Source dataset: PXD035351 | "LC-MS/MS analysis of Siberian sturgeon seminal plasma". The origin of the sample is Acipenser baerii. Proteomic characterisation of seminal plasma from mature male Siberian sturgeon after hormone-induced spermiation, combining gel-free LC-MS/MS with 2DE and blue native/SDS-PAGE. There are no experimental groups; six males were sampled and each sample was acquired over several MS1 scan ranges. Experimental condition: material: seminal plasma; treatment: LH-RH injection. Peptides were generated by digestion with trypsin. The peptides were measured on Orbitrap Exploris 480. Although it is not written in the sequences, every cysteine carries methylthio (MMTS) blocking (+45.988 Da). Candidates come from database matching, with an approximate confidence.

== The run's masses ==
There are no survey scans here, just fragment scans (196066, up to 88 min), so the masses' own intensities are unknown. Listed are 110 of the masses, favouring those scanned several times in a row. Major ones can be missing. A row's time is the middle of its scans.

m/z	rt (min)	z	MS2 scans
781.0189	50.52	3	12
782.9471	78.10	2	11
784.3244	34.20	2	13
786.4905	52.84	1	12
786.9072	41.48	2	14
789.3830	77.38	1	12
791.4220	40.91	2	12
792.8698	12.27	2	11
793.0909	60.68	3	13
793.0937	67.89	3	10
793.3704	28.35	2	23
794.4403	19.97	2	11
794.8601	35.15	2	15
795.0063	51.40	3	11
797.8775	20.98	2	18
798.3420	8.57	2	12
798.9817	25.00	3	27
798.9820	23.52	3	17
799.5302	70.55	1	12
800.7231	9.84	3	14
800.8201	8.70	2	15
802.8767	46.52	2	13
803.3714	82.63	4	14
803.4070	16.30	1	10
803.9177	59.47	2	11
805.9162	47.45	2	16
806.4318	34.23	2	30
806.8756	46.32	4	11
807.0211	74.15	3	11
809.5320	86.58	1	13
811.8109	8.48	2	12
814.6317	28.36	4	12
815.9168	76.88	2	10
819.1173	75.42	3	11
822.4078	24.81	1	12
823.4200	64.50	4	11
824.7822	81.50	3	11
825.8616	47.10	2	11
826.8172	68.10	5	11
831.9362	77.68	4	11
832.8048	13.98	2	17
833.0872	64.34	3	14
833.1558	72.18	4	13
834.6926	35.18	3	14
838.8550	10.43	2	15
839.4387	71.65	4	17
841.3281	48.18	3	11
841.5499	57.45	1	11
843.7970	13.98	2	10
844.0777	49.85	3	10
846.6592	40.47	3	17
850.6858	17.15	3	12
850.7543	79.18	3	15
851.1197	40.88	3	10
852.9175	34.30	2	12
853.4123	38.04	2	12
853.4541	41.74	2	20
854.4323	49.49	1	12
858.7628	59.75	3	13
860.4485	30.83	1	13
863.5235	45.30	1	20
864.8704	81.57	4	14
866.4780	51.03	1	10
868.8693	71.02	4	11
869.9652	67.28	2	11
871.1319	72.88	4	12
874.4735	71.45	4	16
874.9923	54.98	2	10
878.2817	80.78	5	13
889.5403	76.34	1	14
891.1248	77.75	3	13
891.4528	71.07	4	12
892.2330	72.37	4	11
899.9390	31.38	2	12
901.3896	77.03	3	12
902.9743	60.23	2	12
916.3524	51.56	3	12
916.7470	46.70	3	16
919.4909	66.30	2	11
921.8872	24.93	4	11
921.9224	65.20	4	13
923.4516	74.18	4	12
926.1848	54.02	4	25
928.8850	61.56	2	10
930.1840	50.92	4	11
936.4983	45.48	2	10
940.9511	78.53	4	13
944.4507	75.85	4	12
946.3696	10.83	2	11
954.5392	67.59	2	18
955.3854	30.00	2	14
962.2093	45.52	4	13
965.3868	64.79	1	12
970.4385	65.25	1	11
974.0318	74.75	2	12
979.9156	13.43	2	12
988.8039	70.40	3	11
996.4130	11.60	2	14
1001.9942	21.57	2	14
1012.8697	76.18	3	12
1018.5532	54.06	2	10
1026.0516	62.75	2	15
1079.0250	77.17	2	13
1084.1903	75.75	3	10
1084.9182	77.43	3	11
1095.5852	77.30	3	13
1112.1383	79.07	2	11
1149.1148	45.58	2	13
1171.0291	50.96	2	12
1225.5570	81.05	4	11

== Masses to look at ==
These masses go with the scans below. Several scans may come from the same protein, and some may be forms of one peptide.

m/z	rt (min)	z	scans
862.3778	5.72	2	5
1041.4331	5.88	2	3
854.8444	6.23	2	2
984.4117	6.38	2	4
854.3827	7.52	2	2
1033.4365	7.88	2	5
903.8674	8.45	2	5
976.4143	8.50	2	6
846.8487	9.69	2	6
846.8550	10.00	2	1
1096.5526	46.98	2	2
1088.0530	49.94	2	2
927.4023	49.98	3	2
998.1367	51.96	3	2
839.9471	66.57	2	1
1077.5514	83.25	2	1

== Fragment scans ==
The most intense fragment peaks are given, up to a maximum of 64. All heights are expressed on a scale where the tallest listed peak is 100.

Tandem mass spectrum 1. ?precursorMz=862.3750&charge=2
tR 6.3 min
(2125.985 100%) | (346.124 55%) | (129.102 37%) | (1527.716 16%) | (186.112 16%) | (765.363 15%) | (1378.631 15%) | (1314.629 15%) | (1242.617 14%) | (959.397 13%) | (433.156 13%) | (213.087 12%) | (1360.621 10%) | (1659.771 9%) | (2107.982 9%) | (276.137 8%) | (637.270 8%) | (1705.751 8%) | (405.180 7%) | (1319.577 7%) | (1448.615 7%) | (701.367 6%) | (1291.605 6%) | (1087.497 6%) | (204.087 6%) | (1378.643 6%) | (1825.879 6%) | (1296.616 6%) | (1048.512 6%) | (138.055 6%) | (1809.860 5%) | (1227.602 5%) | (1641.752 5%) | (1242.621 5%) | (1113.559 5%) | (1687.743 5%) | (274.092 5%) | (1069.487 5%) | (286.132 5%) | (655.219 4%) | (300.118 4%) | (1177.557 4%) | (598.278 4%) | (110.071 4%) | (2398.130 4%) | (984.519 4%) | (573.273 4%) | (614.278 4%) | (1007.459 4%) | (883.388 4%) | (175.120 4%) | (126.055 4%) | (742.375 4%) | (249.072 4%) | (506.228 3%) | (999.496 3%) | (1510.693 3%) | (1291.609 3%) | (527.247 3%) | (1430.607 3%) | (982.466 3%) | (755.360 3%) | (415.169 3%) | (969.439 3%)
Potential peptides:
1. M(ox)KETMKPSVENSPDD, 0.99
From: Uncharacterized protein (EOD39_14006, A0A662YM29, Acipenser ruthenus)
Annotated peaks: y2 (249.07); b2 (276.14); internal SPD (300.12); y3 (346.12); b3 (405.18); y4 (433.16); b4 (506.23); internal PSVEN (527.25); b5-CH4SO (573.27); internal PSVENS (614.28); b5 (637.27); b6-CH4SO (701.37); b6 (765.36); y9 (959.40); b9-CH4SO (984.52); b9 (1048.51); y10-H2O (1069.49); y10 (1087.50); b10-CH4SO (1113.56); b10 (1177.56); b11-CH4SO (1227.60); b11 (1291.61); b12-CH4SO (1314.63); y12 (1319.58); b12-H2O (1360.62); b12 (1378.63); y13-H2O (1430.61); y13 (1448.62)

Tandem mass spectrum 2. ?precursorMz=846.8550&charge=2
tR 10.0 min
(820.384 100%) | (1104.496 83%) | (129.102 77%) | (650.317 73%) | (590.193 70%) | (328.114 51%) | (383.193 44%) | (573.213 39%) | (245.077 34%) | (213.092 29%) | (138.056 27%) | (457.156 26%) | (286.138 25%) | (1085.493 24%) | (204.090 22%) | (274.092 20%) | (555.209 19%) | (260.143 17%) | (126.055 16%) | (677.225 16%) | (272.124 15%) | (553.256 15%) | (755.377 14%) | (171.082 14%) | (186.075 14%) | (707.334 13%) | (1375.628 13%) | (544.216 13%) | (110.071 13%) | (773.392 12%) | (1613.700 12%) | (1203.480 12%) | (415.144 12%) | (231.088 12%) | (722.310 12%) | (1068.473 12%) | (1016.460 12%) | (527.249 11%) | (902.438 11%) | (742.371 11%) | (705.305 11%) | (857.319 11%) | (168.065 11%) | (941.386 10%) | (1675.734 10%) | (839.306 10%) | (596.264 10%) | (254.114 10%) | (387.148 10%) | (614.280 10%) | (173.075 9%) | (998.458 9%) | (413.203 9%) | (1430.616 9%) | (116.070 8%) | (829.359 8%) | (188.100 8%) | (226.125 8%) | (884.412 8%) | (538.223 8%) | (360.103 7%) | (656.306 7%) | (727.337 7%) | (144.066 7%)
Potential peptides:
1. ETMKPSVENSPDDED, 0.90
From: Uncharacterized protein (EOD39_14006, A0A662YM29, Acipenser ruthenus)
Annotated peaks: y2-H2O (245.08); y3-H2O (360.10); y5 (590.19); b6-H2O (656.31); y6 (677.23); b7-H2O (755.38); b7 (773.39); b8-H2O (884.41); b8 (902.44); b9-H2O (998.46); b9 (1016.46); b10-H2O (1085.49); y11 (1203.48); b13 (1430.62)

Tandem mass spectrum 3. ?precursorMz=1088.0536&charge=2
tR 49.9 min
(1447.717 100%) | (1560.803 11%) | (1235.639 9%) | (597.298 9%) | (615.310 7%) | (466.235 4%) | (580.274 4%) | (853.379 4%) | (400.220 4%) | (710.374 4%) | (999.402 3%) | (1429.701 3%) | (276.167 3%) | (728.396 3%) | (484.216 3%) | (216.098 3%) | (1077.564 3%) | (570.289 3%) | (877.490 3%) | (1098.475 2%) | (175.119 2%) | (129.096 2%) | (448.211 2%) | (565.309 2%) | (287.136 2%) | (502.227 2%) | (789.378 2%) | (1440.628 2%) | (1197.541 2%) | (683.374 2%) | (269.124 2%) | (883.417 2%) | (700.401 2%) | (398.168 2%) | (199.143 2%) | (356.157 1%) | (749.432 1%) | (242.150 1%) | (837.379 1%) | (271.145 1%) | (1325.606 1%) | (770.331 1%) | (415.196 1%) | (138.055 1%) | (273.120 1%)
Potential peptides:
1. SQGTQLIPDSAAEQALVYQR, 0.99
From: a variant or close relative of Glutathione S-transferase A (EOD39_11573, A0A662YS98, Acipenser ruthenus)
Annotated peaks: y1 (175.12); b2 (216.10); internal QL (242.15); internal QGT-H2O (269.12); b3 (273.12); internal QGT (287.14); b4-H2O (356.16); internal GTQL (400.22); internal QGTQ (415.20); b5-H2O (484.22); b5 (502.23); y4 (565.31); b6-H2O (597.30); b6 (615.31); a7 (700.40); b7 (728.40); y6 (749.43); y7 (877.49); y9 (1077.56); y11 (1235.64); y13-H2O (1429.70); y13 (1447.72); y14 (1560.80)

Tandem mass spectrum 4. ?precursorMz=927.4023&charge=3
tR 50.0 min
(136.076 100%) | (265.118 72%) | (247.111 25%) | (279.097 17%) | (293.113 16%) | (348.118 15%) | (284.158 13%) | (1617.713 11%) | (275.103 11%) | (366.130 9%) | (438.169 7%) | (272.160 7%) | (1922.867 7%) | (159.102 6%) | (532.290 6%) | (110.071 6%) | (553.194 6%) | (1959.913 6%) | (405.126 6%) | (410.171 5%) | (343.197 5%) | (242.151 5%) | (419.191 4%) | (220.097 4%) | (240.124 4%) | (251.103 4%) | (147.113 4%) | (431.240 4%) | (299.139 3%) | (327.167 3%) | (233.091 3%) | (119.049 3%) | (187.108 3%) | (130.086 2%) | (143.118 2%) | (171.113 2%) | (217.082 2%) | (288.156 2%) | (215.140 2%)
Potential peptides: unassigned

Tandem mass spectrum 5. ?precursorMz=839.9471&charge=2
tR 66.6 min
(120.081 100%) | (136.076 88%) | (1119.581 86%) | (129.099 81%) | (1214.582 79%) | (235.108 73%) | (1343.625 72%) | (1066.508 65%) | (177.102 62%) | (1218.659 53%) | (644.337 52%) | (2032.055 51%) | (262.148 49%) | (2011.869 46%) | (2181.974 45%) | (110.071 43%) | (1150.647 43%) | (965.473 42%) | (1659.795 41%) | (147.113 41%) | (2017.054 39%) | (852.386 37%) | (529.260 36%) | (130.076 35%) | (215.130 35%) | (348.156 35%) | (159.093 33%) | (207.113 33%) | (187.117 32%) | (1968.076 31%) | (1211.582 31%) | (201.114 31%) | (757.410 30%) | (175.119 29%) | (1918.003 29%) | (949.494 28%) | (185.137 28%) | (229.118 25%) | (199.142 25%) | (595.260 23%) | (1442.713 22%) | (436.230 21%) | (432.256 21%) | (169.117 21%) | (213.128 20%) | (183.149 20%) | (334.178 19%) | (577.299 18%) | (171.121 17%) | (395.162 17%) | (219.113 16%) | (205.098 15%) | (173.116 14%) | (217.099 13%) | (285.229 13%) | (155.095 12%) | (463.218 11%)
Potential peptides:
1. FAEIVNFTLPDGTVR, 0.99
From: V-type proton ATPase subunit B, kidney isoform (EOD39_9914, A0A444TZD2, Acipenser ruthenus)
Annotated peaks: imm F (120.08); y1 (175.12); b2 (219.11); b3 (348.16); y4 (432.26); y6 (644.34); y10 (1119.58); y11 (1218.66)

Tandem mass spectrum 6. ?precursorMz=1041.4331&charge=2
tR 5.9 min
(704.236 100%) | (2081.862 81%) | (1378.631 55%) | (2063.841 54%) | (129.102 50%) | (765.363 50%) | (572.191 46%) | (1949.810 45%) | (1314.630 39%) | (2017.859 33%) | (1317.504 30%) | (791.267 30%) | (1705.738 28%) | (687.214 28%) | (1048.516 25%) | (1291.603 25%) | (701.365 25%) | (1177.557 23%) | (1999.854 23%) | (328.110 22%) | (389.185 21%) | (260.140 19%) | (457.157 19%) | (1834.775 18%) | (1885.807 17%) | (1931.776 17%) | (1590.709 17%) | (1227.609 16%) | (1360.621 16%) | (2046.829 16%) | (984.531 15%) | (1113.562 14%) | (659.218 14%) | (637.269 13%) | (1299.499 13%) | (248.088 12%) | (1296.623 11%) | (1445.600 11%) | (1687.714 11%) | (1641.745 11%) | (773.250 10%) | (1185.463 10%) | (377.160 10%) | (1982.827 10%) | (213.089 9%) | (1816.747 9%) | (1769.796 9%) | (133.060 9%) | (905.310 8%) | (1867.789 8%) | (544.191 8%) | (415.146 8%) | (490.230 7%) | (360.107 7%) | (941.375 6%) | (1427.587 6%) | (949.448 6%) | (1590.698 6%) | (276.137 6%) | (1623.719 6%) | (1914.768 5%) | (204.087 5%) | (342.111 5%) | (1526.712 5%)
Relative to scan 1, the neutral mass is about 358.12 Da heavier. Recurring here: scan 1's b5, b6, b9, b10, b11 and b12. Shifted by that mass: scan 1's y3 to 704.24 (y6 here), y4 to 791.27 (y7 here), y9 to 1317.50 (y12 here), y10 to 1445.60 (y13 here).
Potential peptides:
1. MKETM(ox)KPSVENSPDDEDN, 0.99
From: Uncharacterized protein (EOD39_14006, A0A662YM29, Acipenser ruthenus)
Annotated peaks: y1 (133.06); y2 (248.09); b2 (260.14); internal M(ox)K (276.14); y3-NH3 (360.11); b3 (389.19); internal SPDD (415.15); internal PDDE (457.16); b4 (490.23); b5 (637.27); y6-NH3 (687.21); b6-CH4SO (701.37); y6 (704.24); b6 (765.36); y7-H2O (773.25); y7 (791.27); y8 (905.31); b8 (949.45); b9 (1048.52); b10-CH4SO (1113.56); b10 (1177.56); b11-CH4SO (1227.61); b11 (1291.60); y12-H2O (1299.50); b12-CH4SO (1314.63); y12 (1317.50); b12-H2O (1360.62); b12 (1378.63); y13-H2O (1427.59); y13 (1445.60); b14-CH4SO (1526.71); b14 (1590.71); b15-CH4SO (1641.75); b15-H2O (1687.71); b15 (1705.74); b16 (1834.78); b17-CH4SO (1885.81); b17 (1949.81); parent (2081.86)

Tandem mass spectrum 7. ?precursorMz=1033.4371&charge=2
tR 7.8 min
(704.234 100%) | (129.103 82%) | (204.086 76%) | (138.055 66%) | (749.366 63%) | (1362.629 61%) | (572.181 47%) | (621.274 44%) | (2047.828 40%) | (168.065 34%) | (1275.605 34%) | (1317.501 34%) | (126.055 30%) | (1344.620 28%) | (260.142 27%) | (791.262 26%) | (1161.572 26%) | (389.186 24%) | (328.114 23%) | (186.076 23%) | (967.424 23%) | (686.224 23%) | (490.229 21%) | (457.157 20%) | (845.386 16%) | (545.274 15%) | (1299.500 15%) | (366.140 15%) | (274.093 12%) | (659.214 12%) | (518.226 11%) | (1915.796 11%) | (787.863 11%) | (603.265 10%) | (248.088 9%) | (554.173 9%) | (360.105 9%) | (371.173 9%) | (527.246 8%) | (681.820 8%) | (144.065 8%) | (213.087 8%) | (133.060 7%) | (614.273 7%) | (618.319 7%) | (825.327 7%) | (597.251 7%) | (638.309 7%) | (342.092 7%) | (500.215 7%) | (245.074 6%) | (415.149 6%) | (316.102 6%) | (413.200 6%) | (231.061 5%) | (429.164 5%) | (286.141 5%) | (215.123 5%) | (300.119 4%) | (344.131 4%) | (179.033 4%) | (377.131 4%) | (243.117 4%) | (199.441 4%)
Compared with scan 6, this peptide measures about 15.99 Da lighter. The peaks in common include scan 6's b2, b3, b4, y1, y2, y6, y7 and y12. Moved by the same mass: scan 6's b5 to 621.27, b6 to 749.37, b10 to 1161.57, b11 to 1275.61, b12 to 1362.63.
Potential peptides:
1. MKETMKPSVENSPDDEDN, 0.99
From: Uncharacterized protein (EOD39_14006, A0A662YM29, Acipenser ruthenus)
Annotated peaks: y1 (133.06); internal PD (213.09); y2-NH3 (231.06); b2-NH3 (243.12); internal DE (245.07); y2 (248.09); b2 (260.14); internal SPD (300.12); internal PDD (328.11); y3-NH3 (360.11); b3-H2O (371.17); y3 (377.13); b3 (389.19); internal PSVE (413.20); internal PDDE (457.16); b4 (490.23); internal PSVEN (527.25); internal PDDED (572.18); b5-H2O (603.27); internal PSVENS (614.27); b5 (621.27); b11(2+) (638.31); b12(2+) (681.82); y6-H2O (686.22); y6 (704.23); b6 (749.37); b14(2+) (787.86); y7 (791.26); b15(2+) (845.39); b17(2+) (967.42); b10 (1161.57); b11 (1275.61); y12-H2O (1299.50); y12 (1317.50); b12-H2O (1344.62); b12 (1362.63); b17-H2O (1915.80)

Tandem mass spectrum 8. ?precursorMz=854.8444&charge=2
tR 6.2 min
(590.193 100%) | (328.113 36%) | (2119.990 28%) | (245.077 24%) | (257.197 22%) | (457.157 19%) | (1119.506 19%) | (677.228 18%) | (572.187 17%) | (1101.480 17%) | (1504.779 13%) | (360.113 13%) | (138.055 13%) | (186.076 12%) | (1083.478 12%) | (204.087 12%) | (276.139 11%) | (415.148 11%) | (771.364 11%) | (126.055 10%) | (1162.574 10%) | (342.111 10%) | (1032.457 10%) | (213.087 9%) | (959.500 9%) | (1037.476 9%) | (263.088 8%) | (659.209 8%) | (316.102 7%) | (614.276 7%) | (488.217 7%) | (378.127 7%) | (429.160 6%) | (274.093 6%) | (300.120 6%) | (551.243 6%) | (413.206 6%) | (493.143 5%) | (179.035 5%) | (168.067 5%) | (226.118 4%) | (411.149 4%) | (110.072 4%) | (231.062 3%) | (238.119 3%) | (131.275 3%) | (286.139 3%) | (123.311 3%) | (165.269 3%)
Against scan 2, this peptide measures about 15.98 Da heavier. Shared peaks include scan 2's y5 and y6. Moved by the same mass: scan 2's b9 to 1032.46.
Potential peptides:
1. ETM(ox)KPSVENSPDDED, 0.90
From: Uncharacterized protein (EOD39_14006, A0A662YM29, Acipenser ruthenus)
Annotated peaks: b2-H2O (213.09); internal DD (231.06); y2-H2O (245.08); y2 (263.09); internal M(ox)K (276.14); internal SPD (300.12); internal PDD (328.11); b3 (378.13); internal PSVE (413.21); internal SPDD (415.15); internal PDDE (457.16); b4-H2O (488.22); y4 (493.14); b10-H2O(2+) (551.24); y5-H2O (572.19); y5 (590.19); internal PSVENS (614.28); y6-H2O (659.21); y6 (677.23); b7-H2O (771.36); b9 (1032.46); b10-H2O (1101.48); b10 (1119.51)

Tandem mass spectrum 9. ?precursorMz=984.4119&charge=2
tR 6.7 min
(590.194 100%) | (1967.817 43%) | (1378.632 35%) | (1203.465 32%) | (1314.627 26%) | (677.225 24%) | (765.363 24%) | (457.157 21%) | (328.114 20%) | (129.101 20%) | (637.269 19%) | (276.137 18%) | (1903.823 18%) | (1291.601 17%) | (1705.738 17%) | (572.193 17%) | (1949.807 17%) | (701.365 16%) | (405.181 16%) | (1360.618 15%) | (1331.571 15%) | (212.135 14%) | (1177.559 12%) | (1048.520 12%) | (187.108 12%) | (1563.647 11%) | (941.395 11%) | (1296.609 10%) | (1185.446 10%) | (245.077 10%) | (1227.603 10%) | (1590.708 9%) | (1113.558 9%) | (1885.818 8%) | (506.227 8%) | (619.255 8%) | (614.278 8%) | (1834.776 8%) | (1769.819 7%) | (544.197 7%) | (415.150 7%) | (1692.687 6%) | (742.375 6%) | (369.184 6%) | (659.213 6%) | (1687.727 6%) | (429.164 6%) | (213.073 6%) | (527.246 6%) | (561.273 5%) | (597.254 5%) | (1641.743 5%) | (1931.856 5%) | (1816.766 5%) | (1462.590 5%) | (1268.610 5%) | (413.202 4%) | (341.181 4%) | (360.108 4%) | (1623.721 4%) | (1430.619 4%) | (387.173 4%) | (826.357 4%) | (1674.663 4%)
Compared with scan 6, the neutral mass is about 114.04 Da lighter. Shared peaks include scan 6's b6, b9, b10, b11, b12, b14, b15 and b16. Shifted by that mass: that scan's y6 to 590.19 (y5 here), y7 to 677.23 (y6 here), y12 to 1203.47 (y11 here).
Potential peptides:
1. M(ox)KETMKPSVENSPDDED, 0.99
From: Uncharacterized protein (EOD39_14006, A0A662YM29, Acipenser ruthenus)
Annotated peaks: internal SV (187.11); y2-H2O (245.08); b2 (276.14); internal PDD (328.11); b3-CH4SO (341.18); y3-H2O (360.11); b3-H2O (387.17); b3 (405.18); internal PSVE (413.20); internal PDDE (457.16); b4 (506.23); internal PSVEN (527.25); y5 (590.19); internal PSVENS (614.28); b5-H2O (619.26); b5 (637.27); y6-H2O (659.21); y6 (677.23); b6-CH4SO (701.37); b6 (765.36); b9 (1048.52); b10-CH4SO (1113.56); b10 (1177.56); y11-H2O (1185.45); y11 (1203.47); b11-CH4SO (1227.60); b11 (1291.60); b12-CH4SO (1314.63); b12-H2O (1360.62); b12 (1378.63); y13 (1462.59); y14 (1563.65); b14 (1590.71); b15-CH4SO (1641.74); b15-H2O (1687.73); y15 (1692.69); b15 (1705.74); b16-H2O (1816.77); b16 (1834.78); parent (1967.82)

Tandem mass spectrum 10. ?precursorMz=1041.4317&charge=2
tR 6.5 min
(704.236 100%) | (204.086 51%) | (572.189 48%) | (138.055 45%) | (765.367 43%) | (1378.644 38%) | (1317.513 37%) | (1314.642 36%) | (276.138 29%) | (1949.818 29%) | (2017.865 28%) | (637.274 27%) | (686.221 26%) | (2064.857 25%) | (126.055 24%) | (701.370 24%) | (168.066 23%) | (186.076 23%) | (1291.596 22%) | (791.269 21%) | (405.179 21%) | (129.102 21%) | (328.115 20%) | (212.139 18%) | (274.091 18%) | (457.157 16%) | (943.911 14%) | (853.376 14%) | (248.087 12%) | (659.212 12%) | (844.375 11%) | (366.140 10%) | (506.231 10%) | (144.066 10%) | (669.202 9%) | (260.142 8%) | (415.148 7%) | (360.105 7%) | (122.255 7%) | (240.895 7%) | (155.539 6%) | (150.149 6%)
The same precursor as scan 6. A modification may sit on another residue here, which would move the fragments between the two sites. The peaks in common include scan 6's b6, b11, b12, b17, y2, y6, y7 and y12.
Potential peptides:
1. M(ox)KETMKPSVENSPDDEDN, 0.99
From: Uncharacterized protein (EOD39_14006, A0A662YM29, Acipenser ruthenus)
Annotated peaks: b2-CH4SO (212.14); y2 (248.09); internal MK (260.14); b2 (276.14); internal PDD (328.12); y3-NH3 (360.11); b3 (405.18); internal SPDD (415.15); internal PDDE (457.16); b4 (506.23); internal PDDED (572.19); b5 (637.27); y6-H2O (686.22); b6-CH4SO (701.37); y6 (704.24); b6 (765.37); y7 (791.27); b15-H2O(2+) (844.38); b15(2+) (853.38); b11 (1291.60); b12-CH4SO (1314.64); y12 (1317.51); b12 (1378.64); b17 (1949.82)

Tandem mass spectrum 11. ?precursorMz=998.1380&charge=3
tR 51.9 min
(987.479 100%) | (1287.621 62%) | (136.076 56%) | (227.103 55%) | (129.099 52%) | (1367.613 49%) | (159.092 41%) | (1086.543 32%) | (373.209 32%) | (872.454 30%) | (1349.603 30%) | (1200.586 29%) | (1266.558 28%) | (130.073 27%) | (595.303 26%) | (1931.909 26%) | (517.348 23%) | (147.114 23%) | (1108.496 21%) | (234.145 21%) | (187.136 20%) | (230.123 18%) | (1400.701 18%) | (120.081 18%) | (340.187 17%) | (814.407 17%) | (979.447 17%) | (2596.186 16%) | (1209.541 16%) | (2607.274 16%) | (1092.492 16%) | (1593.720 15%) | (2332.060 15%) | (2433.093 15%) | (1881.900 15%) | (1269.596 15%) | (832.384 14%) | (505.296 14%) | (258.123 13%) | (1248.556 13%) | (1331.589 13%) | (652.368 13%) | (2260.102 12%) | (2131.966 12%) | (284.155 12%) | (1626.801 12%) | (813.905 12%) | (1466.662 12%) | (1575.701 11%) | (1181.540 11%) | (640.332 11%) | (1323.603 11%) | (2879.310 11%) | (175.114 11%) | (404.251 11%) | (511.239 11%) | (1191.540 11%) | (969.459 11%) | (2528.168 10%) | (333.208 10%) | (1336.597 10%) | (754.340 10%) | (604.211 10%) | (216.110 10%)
Potential peptides:
1. SAIGEGM(ox)TRKDHSDISNQLYACYAIGK selected as M+2, 0.35
2. NLPYGRLEDILSRDSSALNCHTNDDK, 0.10
From: V-type proton ATPase subunit B, kidney isoform (EOD39_9914, A0A444TZD2, Acipenser ruthenus), if the peptide is right
Annotated peaks (best match): imm Y (136.08); y1 (147.11); y7-NH3 (754.34); y23(2+) (1331.59)

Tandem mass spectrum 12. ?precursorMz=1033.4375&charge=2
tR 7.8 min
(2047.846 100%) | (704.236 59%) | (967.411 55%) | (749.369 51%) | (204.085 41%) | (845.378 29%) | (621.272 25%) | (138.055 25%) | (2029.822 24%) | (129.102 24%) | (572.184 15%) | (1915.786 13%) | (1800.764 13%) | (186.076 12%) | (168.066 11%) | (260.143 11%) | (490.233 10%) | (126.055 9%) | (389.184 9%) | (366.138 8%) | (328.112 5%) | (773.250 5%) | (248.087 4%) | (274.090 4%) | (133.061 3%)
The same precursor as scan 7 and at about the same time. Recurring here: that scan's b4, b5, b6, b15(2+), b17(2+), y1, y2 and y6.
Potential peptides:
1. MKETMKPSVENSPDDEDN, 0.99
From: Uncharacterized protein (EOD39_14006, A0A662YM29, Acipenser ruthenus)
Annotated peaks: y1 (133.06); y2 (248.09); b2 (260.14); internal PDD (328.11); b3 (389.18); b4 (490.23); internal PDDED (572.18); b5 (621.27); y6 (704.24); b6 (749.37); b15(2+) (845.38); b17(2+) (967.41); b16-H2O (1800.76)

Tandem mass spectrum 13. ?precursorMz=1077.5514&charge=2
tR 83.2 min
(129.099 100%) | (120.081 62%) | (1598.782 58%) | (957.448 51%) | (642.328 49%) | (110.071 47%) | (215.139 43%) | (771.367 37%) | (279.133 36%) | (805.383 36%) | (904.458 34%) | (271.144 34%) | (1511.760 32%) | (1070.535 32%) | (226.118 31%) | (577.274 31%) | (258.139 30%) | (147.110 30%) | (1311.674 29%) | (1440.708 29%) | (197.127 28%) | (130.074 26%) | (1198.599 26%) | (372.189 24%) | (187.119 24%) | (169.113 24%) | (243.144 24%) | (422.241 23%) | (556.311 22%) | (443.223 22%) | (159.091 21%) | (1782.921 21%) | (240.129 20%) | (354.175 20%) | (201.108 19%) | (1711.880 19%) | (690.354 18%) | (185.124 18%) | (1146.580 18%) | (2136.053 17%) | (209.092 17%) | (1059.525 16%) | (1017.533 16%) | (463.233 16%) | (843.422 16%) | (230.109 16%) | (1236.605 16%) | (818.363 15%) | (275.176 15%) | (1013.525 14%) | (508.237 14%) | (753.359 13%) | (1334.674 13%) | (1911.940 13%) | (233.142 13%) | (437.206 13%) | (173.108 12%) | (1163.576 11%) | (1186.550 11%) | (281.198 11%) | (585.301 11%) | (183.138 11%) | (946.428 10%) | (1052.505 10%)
Potential peptides:
1. NKEALSAELQLWEGYFQK, 0.99
From: Glutathione S-transferase A (EOD39_11573, A0A662YS98, Acipenser ruthenus)
Annotated peaks: imm F (120.08); imm W (159.09); b2-NH3 (226.12); b2 (243.14); y2 (275.18); b3-H2O (354.18); b3 (372.19); y3 (422.24); b4 (443.22); b5 (556.31); y4 (585.30); y5 (642.33); y6-H2O (753.36); y6 (771.37); b8 (843.42); y7 (957.45); y8-H2O (1052.51); y8 (1070.54); y9 (1198.60); y10 (1311.67); y11 (1440.71); y12 (1511.76); y13 (1598.78); y14 (1711.88); y15 (1782.92); y16 (1911.94)

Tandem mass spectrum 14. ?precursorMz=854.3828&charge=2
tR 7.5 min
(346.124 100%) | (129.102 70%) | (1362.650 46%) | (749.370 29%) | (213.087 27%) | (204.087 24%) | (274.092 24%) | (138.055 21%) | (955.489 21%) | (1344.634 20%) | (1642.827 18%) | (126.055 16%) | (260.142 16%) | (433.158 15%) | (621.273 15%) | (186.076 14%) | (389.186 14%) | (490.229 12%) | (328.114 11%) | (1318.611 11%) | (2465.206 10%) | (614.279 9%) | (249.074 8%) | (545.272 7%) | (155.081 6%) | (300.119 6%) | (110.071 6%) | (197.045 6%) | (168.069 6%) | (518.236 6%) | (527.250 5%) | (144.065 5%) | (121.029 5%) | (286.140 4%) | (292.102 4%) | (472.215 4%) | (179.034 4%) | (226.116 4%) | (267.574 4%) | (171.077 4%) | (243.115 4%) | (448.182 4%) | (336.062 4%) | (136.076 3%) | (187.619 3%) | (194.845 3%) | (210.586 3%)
Against scan 1, this peptide measures about 15.98 Da lighter. Shared peaks include scan 1's y2, y3 and y4. Moved by the same mass: scan 1's b3 to 389.19, b5 to 621.27, b6 to 749.37, b12 to 1362.65.
Potential peptides:
1. MKETMKPSVENSPDD, 0.98
From: Uncharacterized protein (EOD39_14006, A0A662YM29, Acipenser ruthenus)
Annotated peaks: internal PD (213.09); b2-NH3 (243.12); y2 (249.07); b2 (260.14); internal SPD (300.12); y3-H2O (328.11); y3 (346.12); b3 (389.19); y4 (433.16); b4-H2O (472.22); b4 (490.23); internal PSVEN (527.25); internal PSVENS (614.28); b5 (621.27); b6 (749.37); b12-H2O (1344.63); b12 (1362.65)

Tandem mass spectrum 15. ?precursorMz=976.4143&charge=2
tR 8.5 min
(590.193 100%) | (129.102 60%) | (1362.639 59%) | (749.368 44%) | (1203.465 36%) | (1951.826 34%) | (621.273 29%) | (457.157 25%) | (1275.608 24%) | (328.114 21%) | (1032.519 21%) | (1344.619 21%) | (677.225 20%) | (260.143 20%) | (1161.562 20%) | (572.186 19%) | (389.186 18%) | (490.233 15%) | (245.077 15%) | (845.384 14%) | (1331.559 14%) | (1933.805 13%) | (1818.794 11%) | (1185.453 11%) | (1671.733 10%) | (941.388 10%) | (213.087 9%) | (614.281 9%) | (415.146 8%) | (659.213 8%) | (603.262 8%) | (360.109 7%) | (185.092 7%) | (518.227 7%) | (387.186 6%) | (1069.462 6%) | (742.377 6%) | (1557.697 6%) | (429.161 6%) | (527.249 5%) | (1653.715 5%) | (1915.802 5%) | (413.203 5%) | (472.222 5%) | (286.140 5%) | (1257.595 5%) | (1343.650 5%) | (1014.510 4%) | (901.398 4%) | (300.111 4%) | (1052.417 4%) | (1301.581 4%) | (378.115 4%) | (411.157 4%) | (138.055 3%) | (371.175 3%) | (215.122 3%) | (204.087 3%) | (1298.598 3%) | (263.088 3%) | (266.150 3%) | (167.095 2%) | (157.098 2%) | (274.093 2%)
Against scan 9, the neutral mass is about 16.00 Da lighter. The peaks in common include that scan's y5, y6 and y11. Moved by the same mass: scan 9's b2 to 260.14, b3 to 389.19, b4 to 490.23, b5 to 621.27, b6 to 749.37.
Potential peptides:
1. MKETMKPSVENSPDDED, 0.98
From: Uncharacterized protein (EOD39_14006, A0A662YM29, Acipenser ruthenus)
Annotated peaks: internal PS-CO (157.10); internal PS (185.09); internal PD (213.09); y2-H2O (245.08); b2 (260.14); y2 (263.09); internal PDD (328.11); b3-H2O (371.18); y3 (378.12); b3 (389.19); internal PSVE (413.20); internal SPDD (415.15); internal PDDE (457.16); b4-H2O (472.22); b4 (490.23); internal PSVEN (527.25); y5-H2O (572.19); y5 (590.19); b5-H2O (603.26); internal PSVENS (614.28); b5 (621.27); y6-H2O (659.21); y6 (677.23); b6 (749.37); b15(2+) (845.38); b9-H2O (1014.51); b9 (1032.52); b10 (1161.56); y11-H2O (1185.45); y11 (1203.47); b11-H2O (1257.60); b11 (1275.61); y12 (1331.56); b12-H2O (1344.62); b12 (1362.64); b14-NH3 (1557.70); b15-H2O (1671.73); b16 (1818.79); parent (1951.83)

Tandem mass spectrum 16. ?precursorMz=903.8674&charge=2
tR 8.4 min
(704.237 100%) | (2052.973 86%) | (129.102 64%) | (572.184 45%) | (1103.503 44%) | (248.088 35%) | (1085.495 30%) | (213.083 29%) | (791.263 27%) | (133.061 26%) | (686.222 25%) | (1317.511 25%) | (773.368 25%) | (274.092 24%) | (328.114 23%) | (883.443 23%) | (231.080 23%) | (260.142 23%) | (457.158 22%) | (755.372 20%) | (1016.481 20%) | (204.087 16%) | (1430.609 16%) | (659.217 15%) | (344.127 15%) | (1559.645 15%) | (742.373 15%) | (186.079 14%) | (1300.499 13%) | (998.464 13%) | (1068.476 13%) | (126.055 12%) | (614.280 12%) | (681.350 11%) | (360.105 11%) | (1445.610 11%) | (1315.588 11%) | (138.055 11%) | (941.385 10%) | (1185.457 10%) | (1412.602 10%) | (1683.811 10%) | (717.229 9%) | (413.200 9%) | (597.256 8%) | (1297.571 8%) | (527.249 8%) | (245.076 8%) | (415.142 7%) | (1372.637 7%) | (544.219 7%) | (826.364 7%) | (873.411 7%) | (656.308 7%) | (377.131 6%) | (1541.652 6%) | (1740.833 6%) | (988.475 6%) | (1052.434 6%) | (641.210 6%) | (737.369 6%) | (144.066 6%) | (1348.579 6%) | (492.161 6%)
Compared with scan 2, this peptide measures about 114.02 Da heavier. Shared peaks include that scan's b9 and b13. Shifted by that mass: scan 2's y6 to 791.26 (y7 here), y11 to 1317.51 (y12 here).
Potential peptides:
1. ETMKPSVENSPDDEDN, 0.99
From: Uncharacterized protein (EOD39_14006, A0A662YM29, Acipenser ruthenus)
Annotated peaks: y1 (133.06); internal DE (245.08); y2 (248.09); internal MK (260.14); internal PDD (328.11); b3-H2O (344.13); y3-NH3 (360.11); y3 (377.13); internal PSVE (413.20); internal PDDE (457.16); y4 (492.16); internal PSVEN (527.25); internal PDDED (572.18); internal PSVENS (614.28); b6-H2O (656.31); y6-H2O (686.22); y6 (704.24); b7-H2O (755.37); y7 (791.26); a9 (988.48); b9-H2O (998.46); b9 (1016.48); b10-H2O (1085.50); b10 (1103.50); b12-H2O (1297.57); y12-NH3 (1300.50); b12 (1315.59); y12 (1317.51); b13-H2O (1412.60); b13 (1430.61); y13 (1445.61); b14-H2O (1541.65); b14 (1559.65)

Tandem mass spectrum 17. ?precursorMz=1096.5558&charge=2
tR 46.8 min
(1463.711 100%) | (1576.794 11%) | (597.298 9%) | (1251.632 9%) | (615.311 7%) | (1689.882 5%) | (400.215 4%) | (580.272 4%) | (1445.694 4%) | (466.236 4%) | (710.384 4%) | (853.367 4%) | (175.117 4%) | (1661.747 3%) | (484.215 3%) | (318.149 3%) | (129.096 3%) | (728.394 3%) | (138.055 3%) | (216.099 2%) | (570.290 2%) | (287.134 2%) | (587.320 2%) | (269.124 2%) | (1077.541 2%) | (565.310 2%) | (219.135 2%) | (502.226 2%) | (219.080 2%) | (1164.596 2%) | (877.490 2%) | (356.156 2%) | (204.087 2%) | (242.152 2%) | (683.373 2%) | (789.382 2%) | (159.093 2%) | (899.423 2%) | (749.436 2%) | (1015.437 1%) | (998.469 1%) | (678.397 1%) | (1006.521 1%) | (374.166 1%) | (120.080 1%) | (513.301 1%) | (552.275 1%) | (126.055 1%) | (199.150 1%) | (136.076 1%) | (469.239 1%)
Potential peptides:
1. SQGTQLIPDSSAEQALVYQR selected as M+1, 0.99
From: Glutathione S-transferase A (EOD39_11573, A0A662YS98, Acipenser ruthenus)
Annotated peaks: imm Y (136.08); y1 (175.12); b2 (216.10); internal QL (242.15); internal QGT-H2O (269.12); internal QGT (287.13); b4-H2O (356.16); b4 (374.17); y3 (466.24); b5-H2O (484.22); b5 (502.23); y4 (565.31); b6-H2O (597.30); b6 (615.31); y5 (678.40); b7-H2O (710.38); b7 (728.39); y6 (749.44); y7 (877.49); y8 (1006.52); y10 (1164.60); y11 (1251.63); y13-H2O (1445.69); y13 (1463.71); y14 (1576.79); y15 (1689.88)

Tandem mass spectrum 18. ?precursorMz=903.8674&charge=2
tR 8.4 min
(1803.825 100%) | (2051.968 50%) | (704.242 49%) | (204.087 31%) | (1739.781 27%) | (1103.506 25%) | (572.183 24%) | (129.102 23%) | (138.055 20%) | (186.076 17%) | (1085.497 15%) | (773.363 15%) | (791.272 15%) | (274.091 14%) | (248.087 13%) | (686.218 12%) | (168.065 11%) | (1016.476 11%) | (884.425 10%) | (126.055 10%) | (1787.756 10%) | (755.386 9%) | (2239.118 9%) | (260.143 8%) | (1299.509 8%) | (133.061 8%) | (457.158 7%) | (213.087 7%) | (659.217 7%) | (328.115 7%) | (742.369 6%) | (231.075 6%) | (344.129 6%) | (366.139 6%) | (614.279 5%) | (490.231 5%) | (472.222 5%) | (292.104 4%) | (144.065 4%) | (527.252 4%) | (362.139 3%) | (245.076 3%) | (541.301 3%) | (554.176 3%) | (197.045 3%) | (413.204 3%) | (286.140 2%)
Same precursor as scan 16 and at about the same time. Shared peaks include scan 16's b9, b10, y1, y2, y6 and y7.
Potential peptides:
1. ETMKPSVENSPDDEDN, 0.90
From: Uncharacterized protein (EOD39_14006, A0A662YM29, Acipenser ruthenus)
Annotated peaks: y1 (133.06); b2-H2O (213.09); y2 (248.09); internal PDD (328.12); b3-H2O (344.13); b3 (362.14); internal PSVE (413.20); internal PDDE (457.16); b4-H2O (472.22); b4 (490.23); internal PDDED (572.18); internal PSVENS (614.28); y6-H2O (686.22); y6 (704.24); b7-H2O (755.39); y7 (791.27); b8-H2O (884.43); b9 (1016.48); b10-H2O (1085.50); b10 (1103.51); y12-H2O (1299.51)

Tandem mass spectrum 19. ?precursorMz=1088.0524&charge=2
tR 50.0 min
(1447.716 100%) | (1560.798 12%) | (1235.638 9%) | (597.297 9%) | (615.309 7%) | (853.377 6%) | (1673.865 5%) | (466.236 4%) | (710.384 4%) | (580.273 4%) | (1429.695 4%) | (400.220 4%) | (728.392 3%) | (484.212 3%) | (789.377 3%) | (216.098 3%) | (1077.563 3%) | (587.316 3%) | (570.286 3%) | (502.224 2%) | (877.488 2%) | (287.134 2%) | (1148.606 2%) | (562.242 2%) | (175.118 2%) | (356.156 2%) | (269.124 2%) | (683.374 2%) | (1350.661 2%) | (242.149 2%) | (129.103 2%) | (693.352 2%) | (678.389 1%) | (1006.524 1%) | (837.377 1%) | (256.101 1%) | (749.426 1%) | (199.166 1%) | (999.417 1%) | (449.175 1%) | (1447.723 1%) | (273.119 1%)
Same precursor as scan 3 and at about the same time. The peaks in common include that scan's b7, y1, y6, y7, y9, y11, y13 and y14.
Potential peptides:
1. SQGTQLIPDSAAEQALVYQR, 0.99
From: a variant or close relative of Glutathione S-transferase A (EOD39_11573, A0A662YS98, Acipenser ruthenus)
Annotated peaks: y1 (175.12); b2 (216.10); internal QL (242.15); internal QGT-H2O (269.12); b3 (273.12); internal QGT (287.13); b4-H2O (356.16); internal GTQL (400.22); y3 (466.24); b5-H2O (484.21); b5 (502.22); a6 (587.32); b6-H2O (597.30); b6 (615.31); y5 (678.39); b7-H2O (710.38); b7 (728.39); y6 (749.43); y7 (877.49); y8 (1006.52); y9 (1077.56); y10 (1148.61); y11 (1235.64); y12 (1350.66); y13-H2O (1429.70); y13 (1447.72); y14 (1560.80); y15 (1673.87)

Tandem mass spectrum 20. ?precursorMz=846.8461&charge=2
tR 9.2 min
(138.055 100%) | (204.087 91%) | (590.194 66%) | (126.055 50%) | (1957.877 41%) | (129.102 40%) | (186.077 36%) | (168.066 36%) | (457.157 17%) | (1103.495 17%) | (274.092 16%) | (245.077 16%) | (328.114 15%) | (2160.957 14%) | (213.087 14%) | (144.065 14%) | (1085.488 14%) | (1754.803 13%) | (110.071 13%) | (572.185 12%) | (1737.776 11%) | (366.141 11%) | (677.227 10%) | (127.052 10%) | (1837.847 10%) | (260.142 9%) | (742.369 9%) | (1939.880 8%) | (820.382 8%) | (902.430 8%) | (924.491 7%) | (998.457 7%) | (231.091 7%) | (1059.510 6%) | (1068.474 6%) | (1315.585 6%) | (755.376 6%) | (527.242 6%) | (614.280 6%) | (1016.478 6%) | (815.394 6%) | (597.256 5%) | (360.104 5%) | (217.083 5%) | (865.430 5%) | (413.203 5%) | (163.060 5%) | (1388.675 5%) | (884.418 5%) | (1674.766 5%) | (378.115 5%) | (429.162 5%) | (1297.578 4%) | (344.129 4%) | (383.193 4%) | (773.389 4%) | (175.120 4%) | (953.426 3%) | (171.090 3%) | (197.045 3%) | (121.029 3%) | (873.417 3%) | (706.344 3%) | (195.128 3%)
The same precursor as scan 2. Shared peaks include that scan's b7, b8, b9, y5 and y6.
Potential peptides:
1. ETMKPSVENSPDDED, 0.90
From: Uncharacterized protein (EOD39_14006, A0A662YM29, Acipenser ruthenus)
Annotated peaks: b2-H2O (213.09); y2-H2O (245.08); internal PDD (328.11); b3-H2O (344.13); y3-H2O (360.10); y3 (378.12); internal PSVE (413.20); internal PDDE (457.16); y5-H2O (572.19); y5 (590.19); internal PSVENS (614.28); y6 (677.23); b7-H2O (755.38); b7 (773.39); b8-H2O (884.42); b8 (902.43); b9-H2O (998.46); b9 (1016.48); b10-H2O (1085.49); b10 (1103.50); b12-H2O (1297.58); b12 (1315.59)

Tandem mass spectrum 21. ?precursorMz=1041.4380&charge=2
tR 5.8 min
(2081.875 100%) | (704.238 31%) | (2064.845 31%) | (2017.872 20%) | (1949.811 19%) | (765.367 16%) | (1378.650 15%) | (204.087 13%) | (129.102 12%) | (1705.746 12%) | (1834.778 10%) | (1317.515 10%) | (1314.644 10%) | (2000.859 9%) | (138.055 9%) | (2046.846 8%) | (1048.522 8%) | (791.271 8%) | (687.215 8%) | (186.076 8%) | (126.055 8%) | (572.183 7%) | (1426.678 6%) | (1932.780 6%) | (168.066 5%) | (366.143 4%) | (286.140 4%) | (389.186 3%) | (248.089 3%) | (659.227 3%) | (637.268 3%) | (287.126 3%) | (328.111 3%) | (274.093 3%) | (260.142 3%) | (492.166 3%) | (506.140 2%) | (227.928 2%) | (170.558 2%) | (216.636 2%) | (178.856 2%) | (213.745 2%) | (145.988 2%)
The same precursor as scan 6 and at about the same time. Recurring here: that scan's b12, b15, b16, b17, y2, y6, y7 and y12.
Potential peptides:
1. MKETM(ox)KPSVENSPDDEDN, 0.99
From: Uncharacterized protein (EOD39_14006, A0A662YM29, Acipenser ruthenus)
Annotated peaks: y2 (248.09); b2 (260.14); b3 (389.19); y4 (492.17); internal PDDED (572.18); b5 (637.27); y6-NH3 (687.22); y6 (704.24); b6 (765.37); y7 (791.27); b9 (1048.52); b12-CH4SO (1314.64); y12 (1317.52); b12 (1378.65); b15 (1705.75); b16 (1834.78); b17-NH3 (1932.78); b17 (1949.81); parent (2081.88)

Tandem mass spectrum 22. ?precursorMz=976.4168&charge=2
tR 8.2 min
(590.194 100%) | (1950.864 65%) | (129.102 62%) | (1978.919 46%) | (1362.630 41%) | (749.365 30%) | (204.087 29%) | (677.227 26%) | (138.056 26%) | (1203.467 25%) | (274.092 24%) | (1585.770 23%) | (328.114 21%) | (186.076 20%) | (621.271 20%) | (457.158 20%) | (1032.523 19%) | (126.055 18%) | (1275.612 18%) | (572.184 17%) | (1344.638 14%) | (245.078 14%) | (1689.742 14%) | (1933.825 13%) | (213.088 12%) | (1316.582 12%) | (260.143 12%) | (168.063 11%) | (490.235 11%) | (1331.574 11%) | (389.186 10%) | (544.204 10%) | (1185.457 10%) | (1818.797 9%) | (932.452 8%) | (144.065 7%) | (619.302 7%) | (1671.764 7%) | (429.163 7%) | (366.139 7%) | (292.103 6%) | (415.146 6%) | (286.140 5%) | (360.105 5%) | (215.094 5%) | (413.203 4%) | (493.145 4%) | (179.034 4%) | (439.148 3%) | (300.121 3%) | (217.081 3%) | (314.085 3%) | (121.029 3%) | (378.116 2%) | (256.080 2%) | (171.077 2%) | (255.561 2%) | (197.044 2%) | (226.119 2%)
Same precursor as scan 15 and at about the same time. Shared peaks include scan 15's b11, b12, b16, y3, y5, y6, y11 and y12.
Potential peptides:
1. MKETMKPSVENSPDDED, 0.98
From: Uncharacterized protein (EOD39_14006, A0A662YM29, Acipenser ruthenus)
Annotated peaks: internal PD (213.09); y2-H2O (245.08); b2 (260.14); internal SPD (300.12); internal PDD (328.11); y3-H2O (360.11); y3 (378.12); b3 (389.19); internal PSVE (413.20); internal SPDD (415.15); internal PDDE (457.16); b4 (490.24); y4 (493.15); y5-H2O (572.18); y5 (590.19); b5 (621.27); y6 (677.23); b6 (749.37); b9 (1032.52); y11-H2O (1185.46); y11 (1203.47); b11 (1275.61); y12 (1331.57); b12-H2O (1344.64); b12 (1362.63); b15-H2O (1671.76); b15 (1689.74); b16 (1818.80)

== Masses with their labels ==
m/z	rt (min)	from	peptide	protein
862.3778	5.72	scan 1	M(ox)KETMKPSVENSPDD	Uncharacterized protein (A0A662YM29)
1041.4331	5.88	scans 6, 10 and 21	MKETM(ox)KPSVENSPDDEDN	Uncharacterized protein (A0A662YM29)
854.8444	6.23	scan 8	ETM(ox)KPSVENSPDDED	Uncharacterized protein (A0A662YM29)
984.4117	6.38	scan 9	M(ox)KETMKPSVENSPDDED	Uncharacterized protein (A0A662YM29)
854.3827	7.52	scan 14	MKETMKPSVENSPDD	Uncharacterized protein (A0A662YM29)
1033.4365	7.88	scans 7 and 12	MKETMKPSVENSPDDEDN	Uncharacterized protein (A0A662YM29)
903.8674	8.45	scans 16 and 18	ETMKPSVENSPDDEDN	Uncharacterized protein (A0A662YM29)
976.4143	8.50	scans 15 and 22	MKETMKPSVENSPDDED	Uncharacterized protein (A0A662YM29)
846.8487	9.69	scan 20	ETMKPSVENSPDDED	Uncharacterized protein (A0A662YM29)
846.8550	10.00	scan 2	ETMKPSVENSPDDED	Uncharacterized protein (A0A662YM29)
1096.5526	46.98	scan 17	SQGTQLIPDSSAEQALVYQR selected as M+1	Glutathione S-transferase A (A0A662YS98)
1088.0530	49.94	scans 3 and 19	SQGTQLIPDSAAEQALVYQR	a variant or close relative of Glutathione S-transferase A (A0A662YS98)
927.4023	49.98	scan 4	unknown	-
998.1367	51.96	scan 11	SAIGEGM(ox)TRKDHSDISNQLYACYAIGK selected as M+2 (only a guess)	V-type proton ATPase subunit B, kidney isoform (A0A444TZD2), if the peptide is right
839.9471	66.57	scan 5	FAEIVNFTLPDGTVR	V-type proton ATPase subunit B, kidney isoform (A0A444TZD2)
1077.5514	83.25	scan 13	NKEALSAELQLWEGYFQK	Glutathione S-transferase A (A0A662YS98)

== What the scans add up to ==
- Scans 1, 2, 6, 7, 8, 9, 10, 12, 14, 15, 16, 18, 20, 21 and 22: 5 peptides of Uncharacterized protein (EOD39_14006, A0A662YM29, Acipenser ruthenus). These scans cover residues 122-139 of its 252 residues.
- Scans 3, 13, 17 and 19: 3 peptides of Glutathione S-transferase A (EOD39_11573, A0A662YS98, Acipenser ruthenus) or of its close relatives.